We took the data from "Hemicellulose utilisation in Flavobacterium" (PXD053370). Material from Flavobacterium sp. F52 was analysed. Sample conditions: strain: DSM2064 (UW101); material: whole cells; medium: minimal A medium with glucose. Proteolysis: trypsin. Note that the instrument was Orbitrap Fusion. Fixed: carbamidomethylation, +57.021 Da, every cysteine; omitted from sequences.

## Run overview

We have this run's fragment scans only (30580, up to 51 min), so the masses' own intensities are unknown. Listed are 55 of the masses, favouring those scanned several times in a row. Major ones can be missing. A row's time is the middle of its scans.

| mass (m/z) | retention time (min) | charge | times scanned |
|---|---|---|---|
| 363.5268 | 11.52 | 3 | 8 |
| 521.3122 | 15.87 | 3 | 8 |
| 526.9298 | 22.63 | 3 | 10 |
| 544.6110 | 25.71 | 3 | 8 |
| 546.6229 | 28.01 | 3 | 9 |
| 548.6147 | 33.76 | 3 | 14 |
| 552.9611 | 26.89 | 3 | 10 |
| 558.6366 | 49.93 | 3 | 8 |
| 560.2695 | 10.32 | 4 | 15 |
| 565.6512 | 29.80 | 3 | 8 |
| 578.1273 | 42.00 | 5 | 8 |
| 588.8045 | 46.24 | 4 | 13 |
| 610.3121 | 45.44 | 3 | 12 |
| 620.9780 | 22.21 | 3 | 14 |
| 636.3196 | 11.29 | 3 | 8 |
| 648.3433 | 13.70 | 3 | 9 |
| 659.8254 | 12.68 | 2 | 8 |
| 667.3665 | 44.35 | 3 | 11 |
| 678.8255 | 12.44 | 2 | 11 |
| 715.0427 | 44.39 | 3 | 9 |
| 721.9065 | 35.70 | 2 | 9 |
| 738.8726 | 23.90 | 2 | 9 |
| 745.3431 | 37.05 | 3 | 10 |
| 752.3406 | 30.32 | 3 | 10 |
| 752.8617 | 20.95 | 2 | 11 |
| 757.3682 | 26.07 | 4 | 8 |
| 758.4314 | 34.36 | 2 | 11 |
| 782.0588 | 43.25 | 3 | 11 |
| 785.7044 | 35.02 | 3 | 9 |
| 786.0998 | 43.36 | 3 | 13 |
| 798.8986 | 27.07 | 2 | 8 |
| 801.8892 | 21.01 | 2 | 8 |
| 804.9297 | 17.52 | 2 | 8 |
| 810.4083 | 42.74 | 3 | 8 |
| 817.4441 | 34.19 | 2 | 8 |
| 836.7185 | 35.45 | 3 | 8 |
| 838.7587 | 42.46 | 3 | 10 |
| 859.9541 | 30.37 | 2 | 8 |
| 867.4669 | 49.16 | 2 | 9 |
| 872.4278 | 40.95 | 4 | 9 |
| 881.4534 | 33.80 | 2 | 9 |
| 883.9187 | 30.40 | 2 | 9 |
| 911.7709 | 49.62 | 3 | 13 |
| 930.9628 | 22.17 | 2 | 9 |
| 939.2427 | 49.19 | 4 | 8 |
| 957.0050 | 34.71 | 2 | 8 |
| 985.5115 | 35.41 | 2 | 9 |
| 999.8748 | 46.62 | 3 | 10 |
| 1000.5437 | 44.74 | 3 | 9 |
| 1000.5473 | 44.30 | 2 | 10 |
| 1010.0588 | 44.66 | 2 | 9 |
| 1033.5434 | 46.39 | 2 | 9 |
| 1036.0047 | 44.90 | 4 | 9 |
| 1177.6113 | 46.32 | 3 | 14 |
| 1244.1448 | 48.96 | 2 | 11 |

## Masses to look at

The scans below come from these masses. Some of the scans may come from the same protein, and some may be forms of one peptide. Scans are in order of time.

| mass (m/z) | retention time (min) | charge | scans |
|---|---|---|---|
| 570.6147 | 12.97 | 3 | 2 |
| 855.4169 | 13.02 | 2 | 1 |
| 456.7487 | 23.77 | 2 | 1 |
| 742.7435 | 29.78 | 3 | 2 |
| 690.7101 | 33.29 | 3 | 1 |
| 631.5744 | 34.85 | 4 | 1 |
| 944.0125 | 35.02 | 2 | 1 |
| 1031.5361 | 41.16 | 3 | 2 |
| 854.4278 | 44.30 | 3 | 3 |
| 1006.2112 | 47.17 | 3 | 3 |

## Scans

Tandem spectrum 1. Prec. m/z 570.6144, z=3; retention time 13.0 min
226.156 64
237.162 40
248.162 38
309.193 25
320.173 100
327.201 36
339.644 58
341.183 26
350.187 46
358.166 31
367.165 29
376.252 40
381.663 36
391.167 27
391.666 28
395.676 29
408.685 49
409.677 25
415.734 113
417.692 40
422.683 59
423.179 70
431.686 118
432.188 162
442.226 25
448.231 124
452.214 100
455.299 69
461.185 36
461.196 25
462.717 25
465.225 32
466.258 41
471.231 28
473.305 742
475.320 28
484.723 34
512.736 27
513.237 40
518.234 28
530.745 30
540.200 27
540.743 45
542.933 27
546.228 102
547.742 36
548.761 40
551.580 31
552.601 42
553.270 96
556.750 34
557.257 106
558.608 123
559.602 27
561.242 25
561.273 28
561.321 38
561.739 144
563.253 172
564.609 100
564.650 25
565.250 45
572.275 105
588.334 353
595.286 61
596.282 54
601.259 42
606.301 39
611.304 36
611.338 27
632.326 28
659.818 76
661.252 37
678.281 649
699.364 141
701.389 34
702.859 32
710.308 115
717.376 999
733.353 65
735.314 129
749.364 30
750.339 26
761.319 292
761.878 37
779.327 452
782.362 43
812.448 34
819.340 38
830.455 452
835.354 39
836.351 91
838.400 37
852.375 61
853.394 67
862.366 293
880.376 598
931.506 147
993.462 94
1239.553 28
Ion assignments:
248.162 y(2)
376.252 y(3)
473.305 y(4)
237.162 y(4)²⁺
588.334 y(5)
717.376 y(6)
830.455 y(7)
415.734 y(7)²⁺
931.506 y(8)
466.258 y(8)²⁺
320.173 b(2)
448.231 b(3)
563.253 b(4)
678.281 b(5)
339.644 b(5)²⁺
779.327 b(6)
880.376 b(7)
993.462 b(8)
782.362 b(13)²⁺
455.299 y(4)-H2O
699.364 y(6)-H2O
350.187 y(6)-H2O²⁺
812.448 y(7)-H2O
546.228 b(4)-NH3
661.252 b(5)-NH3
761.319 b(6)-H2O
381.663 b(6)-NH3²⁺
862.366 b(7)-H2O
431.686 b(7)-H2O²⁺
564.609 precursor-H2O³⁺
226.156 int(PK)
309.193 int(PKT-H2O)
327.201 int(PKT)
341.183 int(DPK)
442.226 int(DPKT)
Candidate: RYQDDTTIEDPKTK
ID confidence: 99%
Alternatives: none in contention

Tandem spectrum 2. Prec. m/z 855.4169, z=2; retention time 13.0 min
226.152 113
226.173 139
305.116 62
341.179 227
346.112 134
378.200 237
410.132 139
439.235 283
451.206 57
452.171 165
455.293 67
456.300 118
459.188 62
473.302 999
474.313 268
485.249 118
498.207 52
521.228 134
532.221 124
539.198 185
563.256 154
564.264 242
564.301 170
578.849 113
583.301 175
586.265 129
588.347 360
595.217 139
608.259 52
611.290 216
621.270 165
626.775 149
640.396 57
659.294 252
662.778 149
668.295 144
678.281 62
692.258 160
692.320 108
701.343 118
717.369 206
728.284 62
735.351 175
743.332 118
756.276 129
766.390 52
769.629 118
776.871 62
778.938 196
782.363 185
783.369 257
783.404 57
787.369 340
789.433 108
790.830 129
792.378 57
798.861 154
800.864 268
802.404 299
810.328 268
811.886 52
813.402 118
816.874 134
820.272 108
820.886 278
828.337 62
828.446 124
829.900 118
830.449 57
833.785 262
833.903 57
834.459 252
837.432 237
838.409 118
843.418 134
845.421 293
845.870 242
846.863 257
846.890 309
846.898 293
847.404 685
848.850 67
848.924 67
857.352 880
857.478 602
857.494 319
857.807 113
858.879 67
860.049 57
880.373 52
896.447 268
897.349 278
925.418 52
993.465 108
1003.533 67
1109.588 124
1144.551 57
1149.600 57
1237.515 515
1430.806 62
The same neutral mass as scan 1, at another charge and at about the same time. Recurring here: scan 1's b(4), b(5), b(7), b(8), b(13)²⁺, y(4), y(6) and y(7).
Ion assignments:
473.302 y(4)
717.369 y(6)
830.449 y(7)
563.256 b(4)
678.281 b(5)
880.373 b(7)
993.465 b(8)
1237.515 b(10)
782.363 b(13)²⁺
455.293 y(4)-H2O
659.294 b(11)-NH3²⁺
846.898 precursor-NH3²⁺
Candidate: RYQDDTTIEDPKTK
ID confidence: 90%
Alternatives: none in contention

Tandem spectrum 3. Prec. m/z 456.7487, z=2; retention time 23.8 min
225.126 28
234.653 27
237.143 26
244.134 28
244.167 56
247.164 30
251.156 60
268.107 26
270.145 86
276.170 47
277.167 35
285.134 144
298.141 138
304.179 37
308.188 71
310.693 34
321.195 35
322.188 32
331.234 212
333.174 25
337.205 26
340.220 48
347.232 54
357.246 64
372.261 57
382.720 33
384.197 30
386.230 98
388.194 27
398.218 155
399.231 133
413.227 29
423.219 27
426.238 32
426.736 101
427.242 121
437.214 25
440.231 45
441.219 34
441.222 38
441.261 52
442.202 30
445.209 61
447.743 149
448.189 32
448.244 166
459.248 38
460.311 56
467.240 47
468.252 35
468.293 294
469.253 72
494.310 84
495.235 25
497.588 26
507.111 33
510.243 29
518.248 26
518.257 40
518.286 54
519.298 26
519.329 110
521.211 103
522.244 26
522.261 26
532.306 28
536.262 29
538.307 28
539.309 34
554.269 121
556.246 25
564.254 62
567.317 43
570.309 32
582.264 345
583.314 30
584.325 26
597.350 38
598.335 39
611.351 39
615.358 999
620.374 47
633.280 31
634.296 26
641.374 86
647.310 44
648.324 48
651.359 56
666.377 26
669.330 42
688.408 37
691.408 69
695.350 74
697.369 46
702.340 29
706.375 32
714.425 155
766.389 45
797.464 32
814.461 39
Ion assignments:
331.234 y(3)
468.293 y(4)
234.653 y(4)²⁺
615.358 y(5)
308.188 y(5)²⁺
714.425 y(6)
386.230 y(7)²⁺
298.141 b(3)
445.209 b(4)
582.264 b(5)
695.350 b(6)
766.389 b(7)
598.335 y(5)-NH3
564.254 b(5)-H2O
270.145 a(3)
554.269 a(5)
447.743 precursor-H2O²⁺
448.244 precursor-NH3²⁺
285.134 int(FH)
322.188 int(HIA)
398.218 int(FHI)
441.222 int(GVFH)
469.253 int(FHIA)
Candidate: [Delta:H(2)C(2)]-DGVFHIAK
ID confidence: 85%
Alternatives: none in contention

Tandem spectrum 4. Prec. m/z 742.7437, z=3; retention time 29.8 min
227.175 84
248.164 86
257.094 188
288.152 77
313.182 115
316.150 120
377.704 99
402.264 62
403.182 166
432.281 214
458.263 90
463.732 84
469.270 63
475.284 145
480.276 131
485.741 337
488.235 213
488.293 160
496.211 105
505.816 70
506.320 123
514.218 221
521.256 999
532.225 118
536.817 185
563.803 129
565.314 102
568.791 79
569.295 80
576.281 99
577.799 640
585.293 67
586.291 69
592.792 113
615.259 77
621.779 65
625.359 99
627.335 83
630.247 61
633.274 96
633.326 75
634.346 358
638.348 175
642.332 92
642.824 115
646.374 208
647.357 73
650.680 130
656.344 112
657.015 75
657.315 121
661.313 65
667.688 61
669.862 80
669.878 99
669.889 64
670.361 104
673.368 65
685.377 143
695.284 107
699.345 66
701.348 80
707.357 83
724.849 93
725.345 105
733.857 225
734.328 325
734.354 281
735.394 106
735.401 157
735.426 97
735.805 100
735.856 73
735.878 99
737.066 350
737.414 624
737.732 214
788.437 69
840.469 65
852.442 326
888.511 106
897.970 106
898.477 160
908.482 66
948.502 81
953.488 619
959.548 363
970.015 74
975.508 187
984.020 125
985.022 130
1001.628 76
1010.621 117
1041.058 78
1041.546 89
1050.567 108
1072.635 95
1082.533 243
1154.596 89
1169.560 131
Ion assignments:
432.281 y(4)
646.374 y(6)
888.511 y(8)
959.548 y(9)
480.276 y(9)²⁺
1072.635 y(10)
536.817 y(10)²⁺
488.293 b(4)
625.359 b(5)
313.182 b(5)²⁺
377.704 b(6)²⁺
485.741 b(8)²⁺
521.256 b(9)²⁺
1154.596 b(10)
577.799 b(10)²⁺
634.346 b(11)²⁺
669.862 b(12)²⁺
840.469 b(15)²⁺
897.970 b(16)²⁺
948.502 b(17)²⁺
984.020 b(18)²⁺
568.791 b(10)-H2O²⁺
569.295 b(10)-NH3²⁺
975.508 b(18)-NH3²⁺
737.066 precursor-NH3³⁺
316.150 int(VDT)
670.361 b(12)²⁺ isotope
898.477 b(16)²⁺ isotope
Candidate: RAIFHETDALIANKVDTALK
ID confidence: 99%
Alternatives: none in contention

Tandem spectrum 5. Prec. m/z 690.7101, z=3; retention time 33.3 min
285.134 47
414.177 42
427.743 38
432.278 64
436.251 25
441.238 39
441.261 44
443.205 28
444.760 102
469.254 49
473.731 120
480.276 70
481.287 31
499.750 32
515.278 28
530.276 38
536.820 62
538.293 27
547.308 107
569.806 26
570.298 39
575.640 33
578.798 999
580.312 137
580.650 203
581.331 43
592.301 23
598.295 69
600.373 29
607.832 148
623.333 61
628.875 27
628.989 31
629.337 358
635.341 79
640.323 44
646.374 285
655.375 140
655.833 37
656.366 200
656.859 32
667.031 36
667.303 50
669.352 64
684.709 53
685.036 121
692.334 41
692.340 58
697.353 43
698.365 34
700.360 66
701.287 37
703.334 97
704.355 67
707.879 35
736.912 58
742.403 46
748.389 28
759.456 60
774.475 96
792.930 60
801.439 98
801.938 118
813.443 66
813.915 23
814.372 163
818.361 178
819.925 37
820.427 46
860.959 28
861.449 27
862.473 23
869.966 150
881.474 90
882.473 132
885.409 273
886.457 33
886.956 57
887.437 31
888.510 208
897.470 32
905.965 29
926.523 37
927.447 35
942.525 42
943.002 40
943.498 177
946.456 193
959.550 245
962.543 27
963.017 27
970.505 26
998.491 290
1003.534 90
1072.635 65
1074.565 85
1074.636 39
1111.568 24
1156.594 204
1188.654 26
Compared with scan 4, the neutral mass is about 156.10 Da lighter. Recurring here: scan 4's y(4), y(6), y(8), y(9), y(9)²⁺, y(10) and y(10)²⁺. Shifted by that mass, divided by the ion's charge: that scan's b(5) to 469.254 (b(4) here), b(9)²⁺ to 443.205 (b(8)²⁺ here), b(10) to 998.491 (b(9) here), b(10)²⁺ to 499.750 (b(9)²⁺ here), b(16)²⁺ to 819.925 (b(15)²⁺ here).
Ion assignments:
432.278 y(4)
547.308 y(5)
646.374 y(6)
774.475 y(7)
888.510 y(8)
444.760 y(8)²⁺
959.550 y(9)
480.276 y(9)²⁺
1072.635 y(10)
536.820 y(10)²⁺
628.875 y(12)²⁺
736.912 y(14)²⁺
801.439 y(15)²⁺
869.966 y(16)²⁺
580.312 y(16)³⁺
943.498 y(17)²⁺
629.337 y(17)³⁺
667.031 y(18)³⁺
469.254 b(4)
598.295 b(5)
814.372 b(7)
885.409 b(8)
443.205 b(8)²⁺
998.491 b(9)
499.750 b(9)²⁺
1111.568 b(10)
819.925 b(15)²⁺
905.965 b(17)²⁺
530.276 y(5)-NH3
436.251 y(8)-NH3²⁺
942.525 y(9)-NH3
792.930 y(15)-NH3²⁺
860.959 y(16)-H2O²⁺
640.323 b(12)-NH3²⁺
704.355 b(13)-NH3²⁺
861.449 b(16)-H2O²⁺
441.261 a(4)
570.298 a(5)
684.709 precursor-H2O³⁺
685.036 precursor-NH3³⁺
414.177 int(FHE)
580.650 y(16)³⁺ isotope
801.938 y(15)²⁺ isotope
820.427 b(15)²⁺ isotope
Candidate: AIFHETDALIANKVDTALK
ID confidence: 99%
Alternatives: none in contention

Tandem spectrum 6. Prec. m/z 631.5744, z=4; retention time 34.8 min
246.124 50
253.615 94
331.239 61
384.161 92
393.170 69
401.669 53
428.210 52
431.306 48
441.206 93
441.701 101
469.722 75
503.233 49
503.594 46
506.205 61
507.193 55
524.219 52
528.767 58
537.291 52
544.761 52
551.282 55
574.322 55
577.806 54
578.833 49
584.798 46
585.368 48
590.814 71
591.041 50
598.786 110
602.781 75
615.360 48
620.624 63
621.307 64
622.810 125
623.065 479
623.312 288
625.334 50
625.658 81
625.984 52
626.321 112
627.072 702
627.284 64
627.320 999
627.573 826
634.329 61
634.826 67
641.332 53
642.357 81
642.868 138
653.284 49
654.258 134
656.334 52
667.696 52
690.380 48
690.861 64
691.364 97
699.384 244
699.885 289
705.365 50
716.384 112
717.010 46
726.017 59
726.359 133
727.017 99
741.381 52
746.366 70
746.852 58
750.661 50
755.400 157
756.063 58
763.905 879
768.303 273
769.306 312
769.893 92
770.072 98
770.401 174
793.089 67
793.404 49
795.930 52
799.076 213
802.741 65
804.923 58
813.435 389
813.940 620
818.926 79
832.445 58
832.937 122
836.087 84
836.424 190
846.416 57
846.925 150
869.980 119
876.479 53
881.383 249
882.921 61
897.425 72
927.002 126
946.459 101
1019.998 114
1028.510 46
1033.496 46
Ion assignments:
615.360 y(5)
642.357 y(11)²⁺
699.384 y(12)²⁺
763.905 y(13)²⁺
813.435 y(14)²⁺
869.980 y(15)²⁺
927.002 y(16)²⁺
770.072 y(20)³⁺
577.806 y(20)⁴⁺
799.076 y(21)³⁺
524.219 b(5)
393.170 b(7)²⁺
1028.510 b(18)²⁺
690.380 y(12)-H2O²⁺
690.861 y(12)-NH3²⁺
755.400 y(13)-NH3²⁺
804.923 y(14)-NH3²⁺
506.205 b(5)-H2O
507.193 b(5)-NH3
653.284 b(6)-H2O
654.258 b(6)-NH3
768.303 b(7)-NH3
384.161 b(7)-H2O²⁺
881.383 b(8)-NH3
946.459 b(17)-NH3²⁺
1019.998 b(18)-NH3²⁺
627.072 precursor-H2O⁴⁺
627.320 precursor-NH3⁴⁺
627.573 precursor-NH3⁴⁺ isotope
691.364 y(12)-NH3²⁺ isotope
699.885 y(12)²⁺ isotope
770.401 y(20)³⁺ isotope
813.940 y(14)²⁺ isotope
Candidate: QSGNHFNIVENQLRDGVFHIAK
ID confidence: 99%
Alternatives: none in contention

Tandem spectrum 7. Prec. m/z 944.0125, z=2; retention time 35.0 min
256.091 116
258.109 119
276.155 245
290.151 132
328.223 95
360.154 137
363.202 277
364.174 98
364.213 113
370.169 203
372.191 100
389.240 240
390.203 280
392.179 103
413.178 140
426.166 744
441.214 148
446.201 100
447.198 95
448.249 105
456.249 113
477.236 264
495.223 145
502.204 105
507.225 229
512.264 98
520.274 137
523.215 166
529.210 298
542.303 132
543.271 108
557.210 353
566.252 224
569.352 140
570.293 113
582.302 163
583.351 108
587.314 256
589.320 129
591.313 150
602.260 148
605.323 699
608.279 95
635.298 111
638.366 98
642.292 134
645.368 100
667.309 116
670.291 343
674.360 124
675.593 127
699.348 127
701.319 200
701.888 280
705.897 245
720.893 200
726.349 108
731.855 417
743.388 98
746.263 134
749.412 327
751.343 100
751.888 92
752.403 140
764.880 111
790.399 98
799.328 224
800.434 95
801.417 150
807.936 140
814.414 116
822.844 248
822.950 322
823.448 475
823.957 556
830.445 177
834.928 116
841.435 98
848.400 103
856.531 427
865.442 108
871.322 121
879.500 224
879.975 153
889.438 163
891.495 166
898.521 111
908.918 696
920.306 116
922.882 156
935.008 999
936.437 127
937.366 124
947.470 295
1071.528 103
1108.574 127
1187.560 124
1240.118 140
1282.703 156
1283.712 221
Ion assignments:
856.531 y(10)
1282.703 y(14)
705.897 y(15)²⁺
749.412 y(16)²⁺
822.950 y(17)²⁺
879.500 y(18)²⁺
390.203 b(3)
477.236 b(4)
605.323 b(5)
743.388 b(15)²⁺
814.414 b(17)²⁺
372.191 b(3)-H2O
587.314 b(5)-H2O
935.008 precursor-H2O²⁺
363.202 int(FSK)
823.448 y(17)²⁺ isotope
823.957 y(17)²⁺ 2nd isotope
1283.712 y(14) isotope
Candidate: EIFSKPDVDGGLIGGAALK
ID confidence: 90%
Alternatives: none in contention

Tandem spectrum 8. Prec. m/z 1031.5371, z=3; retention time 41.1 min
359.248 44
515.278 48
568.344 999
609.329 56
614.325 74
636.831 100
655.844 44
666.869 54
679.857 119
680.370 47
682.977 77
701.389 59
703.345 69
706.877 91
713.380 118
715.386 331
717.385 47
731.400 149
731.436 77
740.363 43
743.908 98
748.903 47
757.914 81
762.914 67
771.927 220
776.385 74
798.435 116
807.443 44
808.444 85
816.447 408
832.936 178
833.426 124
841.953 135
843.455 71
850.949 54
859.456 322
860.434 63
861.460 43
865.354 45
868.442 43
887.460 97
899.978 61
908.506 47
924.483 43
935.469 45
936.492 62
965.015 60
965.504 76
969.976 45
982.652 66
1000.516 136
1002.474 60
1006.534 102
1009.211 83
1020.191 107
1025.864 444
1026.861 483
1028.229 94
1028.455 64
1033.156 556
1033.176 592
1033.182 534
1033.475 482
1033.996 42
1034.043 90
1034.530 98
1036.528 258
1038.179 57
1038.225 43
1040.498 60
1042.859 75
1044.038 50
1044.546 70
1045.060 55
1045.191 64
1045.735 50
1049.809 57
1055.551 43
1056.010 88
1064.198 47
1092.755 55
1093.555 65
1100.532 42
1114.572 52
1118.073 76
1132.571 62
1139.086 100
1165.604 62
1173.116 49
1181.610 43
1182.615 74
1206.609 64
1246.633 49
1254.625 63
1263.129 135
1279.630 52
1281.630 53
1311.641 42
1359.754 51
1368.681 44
Ion assignments:
568.344 y(5)
731.400 y(6)
859.456 y(7)
1006.534 y(8)
1093.555 y(9)
740.363 y(13)²⁺
924.483 y(17)²⁺
1139.086 y(21)²⁺
515.278 b(5)
717.385 b(7)
816.447 b(8)
679.857 b(13)²⁺
715.386 b(14)²⁺
771.927 b(15)²⁺
807.443 b(16)²⁺
850.949 b(17)²⁺
965.015 b(19)²⁺
1000.516 b(20)²⁺
1044.038 b(21)²⁺
1181.610 b(23)²⁺
1263.129 b(24)²⁺
1311.641 b(25)²⁺
1368.681 b(26)²⁺
798.435 b(8)-H2O
1114.572 b(11)-NH3
614.325 b(12)-H2O²⁺
706.877 b(14)-NH3²⁺
762.914 b(15)-H2O²⁺
841.953 b(17)-H2O²⁺
1254.625 b(24)-NH3²⁺
1025.864 precursor-NH3³⁺
1044.546 b(21)²⁺ isotope
Candidate: GKLTDTTVPAFNIAIASNNASFQYPNLPK
ID confidence: 99%
Alternatives: none in contention

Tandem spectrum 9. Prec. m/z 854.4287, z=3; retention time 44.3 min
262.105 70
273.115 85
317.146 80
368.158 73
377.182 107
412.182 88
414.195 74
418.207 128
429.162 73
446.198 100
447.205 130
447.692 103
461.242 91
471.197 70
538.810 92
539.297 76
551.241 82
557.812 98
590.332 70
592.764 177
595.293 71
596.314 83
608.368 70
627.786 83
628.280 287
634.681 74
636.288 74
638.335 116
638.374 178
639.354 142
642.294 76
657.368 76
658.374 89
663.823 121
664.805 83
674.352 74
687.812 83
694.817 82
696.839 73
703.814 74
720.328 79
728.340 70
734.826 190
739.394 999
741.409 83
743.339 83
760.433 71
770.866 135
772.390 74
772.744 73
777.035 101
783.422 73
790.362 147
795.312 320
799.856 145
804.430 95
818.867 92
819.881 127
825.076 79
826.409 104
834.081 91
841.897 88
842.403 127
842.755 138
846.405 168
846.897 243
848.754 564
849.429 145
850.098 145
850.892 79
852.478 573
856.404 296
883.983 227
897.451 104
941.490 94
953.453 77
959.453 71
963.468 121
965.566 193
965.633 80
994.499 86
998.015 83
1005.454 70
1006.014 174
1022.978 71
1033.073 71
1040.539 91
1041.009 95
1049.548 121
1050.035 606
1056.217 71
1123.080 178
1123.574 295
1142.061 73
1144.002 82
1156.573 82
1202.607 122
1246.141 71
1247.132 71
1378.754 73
Ion assignments:
638.335 y(5)
739.394 y(6)
852.478 y(7)
965.566 y(8)
1378.754 y(12)
883.983 y(15)²⁺
941.490 y(16)²⁺
1006.014 y(17)²⁺
1049.548 y(18)²⁺
1123.080 y(19)²⁺
317.146 b(4)
551.241 b(6)
795.312 b(8)
627.786 b(12)²⁺
734.826 b(14)²⁺
538.810 y(9)-NH3²⁺
596.314 y(10)-NH3²⁺
1040.539 y(18)-H2O²⁺
1041.009 y(18)-NH3²⁺
446.198 b(5)-H2O
790.362 b(15)-NH3²⁺
846.405 b(16)-H2O²⁺
846.897 b(16)-NH3²⁺
953.453 b(18)-H2O²⁺
1142.061 b(21)-H2O²⁺
848.754 precursor-NH3³⁺
414.195 int(AVDQ)
429.162 int(SEDP)
674.352 int(PYKAVD)
1123.574 y(19)²⁺ isotope
Candidate: ASGTFSEDPYKAVDQLITYTLNK
ID confidence: 99%
Alternatives: none in contention

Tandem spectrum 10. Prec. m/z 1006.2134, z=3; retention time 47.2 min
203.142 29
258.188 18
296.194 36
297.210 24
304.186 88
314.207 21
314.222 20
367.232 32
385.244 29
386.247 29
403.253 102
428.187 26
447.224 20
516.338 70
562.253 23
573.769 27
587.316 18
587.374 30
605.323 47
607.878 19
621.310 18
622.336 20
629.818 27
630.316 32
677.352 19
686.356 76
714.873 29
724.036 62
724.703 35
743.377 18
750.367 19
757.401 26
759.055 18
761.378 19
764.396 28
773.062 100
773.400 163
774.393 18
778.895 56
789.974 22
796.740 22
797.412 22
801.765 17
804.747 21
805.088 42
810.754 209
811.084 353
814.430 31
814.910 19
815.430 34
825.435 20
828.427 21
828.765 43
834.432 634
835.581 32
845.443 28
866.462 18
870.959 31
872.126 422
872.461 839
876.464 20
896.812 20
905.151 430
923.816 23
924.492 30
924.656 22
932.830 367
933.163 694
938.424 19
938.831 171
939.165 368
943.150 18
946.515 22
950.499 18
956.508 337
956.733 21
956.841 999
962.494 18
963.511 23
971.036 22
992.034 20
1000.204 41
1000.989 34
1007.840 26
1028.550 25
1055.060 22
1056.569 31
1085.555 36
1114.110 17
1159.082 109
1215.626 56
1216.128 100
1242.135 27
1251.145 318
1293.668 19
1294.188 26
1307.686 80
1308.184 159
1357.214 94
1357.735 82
Ion assignments:
203.142 y(2)
304.186 y(3)
403.253 y(4)
516.338 y(5)
587.374 y(6)
605.323 b(5)
629.818 b(12)²⁺
686.356 b(13)²⁺
714.873 b(14)²⁺
743.377 b(15)²⁺
778.895 b(16)²⁺
814.430 b(17)²⁺
870.959 b(18)²⁺
1085.555 b(22)²⁺
1159.082 b(23)²⁺
1215.626 b(24)²⁺
1251.145 b(25)²⁺
1307.686 b(26)²⁺
1357.214 b(27)²⁺
385.244 y(4)-H2O
587.316 b(5)-H2O
621.310 b(12)-NH3²⁺
677.352 b(13)-H2O²⁺
1242.135 b(25)-H2O²⁺
1000.204 precursor-H2O³⁺
630.316 b(12)²⁺ isotope
1216.128 b(24)²⁺ isotope
1308.184 b(26)²⁺ isotope
Candidate: EIFSKPDVDGGLIGGAALKADDFLAIVTAL
ID confidence: 50%
Alternatives: EIFSKPDVDGGLIGGAALKADDFLAIVTAI, 50%
These differ only by I and L, which have the same mass.

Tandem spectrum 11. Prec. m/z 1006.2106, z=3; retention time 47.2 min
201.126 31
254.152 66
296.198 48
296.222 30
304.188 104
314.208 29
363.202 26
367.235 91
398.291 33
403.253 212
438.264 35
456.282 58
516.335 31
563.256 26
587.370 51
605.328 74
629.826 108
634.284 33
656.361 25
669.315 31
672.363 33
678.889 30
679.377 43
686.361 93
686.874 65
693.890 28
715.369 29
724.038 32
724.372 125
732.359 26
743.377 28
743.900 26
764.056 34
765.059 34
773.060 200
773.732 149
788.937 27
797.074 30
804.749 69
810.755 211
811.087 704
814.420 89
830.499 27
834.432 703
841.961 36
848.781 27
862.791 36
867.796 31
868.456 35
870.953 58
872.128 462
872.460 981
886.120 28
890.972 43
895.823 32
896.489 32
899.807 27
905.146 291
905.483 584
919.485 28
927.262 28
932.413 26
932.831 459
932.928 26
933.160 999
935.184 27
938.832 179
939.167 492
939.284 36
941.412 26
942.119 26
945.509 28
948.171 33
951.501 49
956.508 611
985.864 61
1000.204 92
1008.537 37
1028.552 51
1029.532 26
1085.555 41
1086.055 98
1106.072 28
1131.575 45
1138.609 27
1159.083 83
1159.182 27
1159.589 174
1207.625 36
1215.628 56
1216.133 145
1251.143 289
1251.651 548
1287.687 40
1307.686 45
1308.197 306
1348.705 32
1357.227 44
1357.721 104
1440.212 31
Ion assignments:
304.188 y(3)
403.253 y(4)
516.335 y(5)
587.370 y(6)
605.328 b(5)
629.826 b(12)²⁺
686.361 b(13)²⁺
743.377 b(15)²⁺
814.420 b(17)²⁺
870.953 b(18)²⁺
1085.555 b(22)²⁺
1159.083 b(23)²⁺
1215.628 b(24)²⁺
1251.143 b(25)²⁺
1307.686 b(26)²⁺
1357.227 b(27)²⁺
1348.705 b(27)-NH3²⁺
1000.204 precursor-H2O³⁺
1086.055 b(22)²⁺ isotope
1159.589 b(23)²⁺ isotope
1216.133 b(24)²⁺ isotope
1251.651 b(25)²⁺ isotope
1357.721 b(27)²⁺ isotope
Candidate: EIFSKPDVDGGLIGGAALKADDFLAIVTAL
ID confidence: 45%
Alternatives: EIFSKPDVDGGLIGGAALKADDFLAIVTAI, 45%
These differ only by I and L, which have the same mass.

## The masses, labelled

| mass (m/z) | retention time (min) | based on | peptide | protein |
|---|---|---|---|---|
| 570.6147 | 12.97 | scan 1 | RYQDDTTIEDPKTK | - |
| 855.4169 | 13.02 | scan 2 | RYQDDTTIEDPKTK | - |
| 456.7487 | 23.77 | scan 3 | [Delta:H(2)C(2)]-DGVFHIAK | tpiA |
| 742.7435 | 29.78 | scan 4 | RAIFHETDALIANKVDTALK | tpiA |
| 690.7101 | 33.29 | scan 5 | AIFHETDALIANKVDTALK | tpiA |
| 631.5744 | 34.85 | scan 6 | QSGNHFNIVENQLRDGVFHIAK | tpiA |
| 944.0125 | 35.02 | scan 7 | EIFSKPDVDGGLIGGAALK | tpiA |
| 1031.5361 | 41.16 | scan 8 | GKLTDTTVPAFNIAIASNNASFQYPNLPK | - |
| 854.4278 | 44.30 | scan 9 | ASGTFSEDPYKAVDQLITYTLNK | - |
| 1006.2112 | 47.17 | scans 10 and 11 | EIFSKPDVDGGLIGGAALKADDFLAIVTAL (I or L uncertain) | tpiA |

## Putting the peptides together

- Scans 3, 4, 5, 6, 7, 10 and 11: 6 peptides of Triosephosphate isomerase (tpiA, A0ABY0LFS2, Flavobacterium anhuiense). These scans cover residues 99-118, 135-156 and 221-250 of its 250 residues.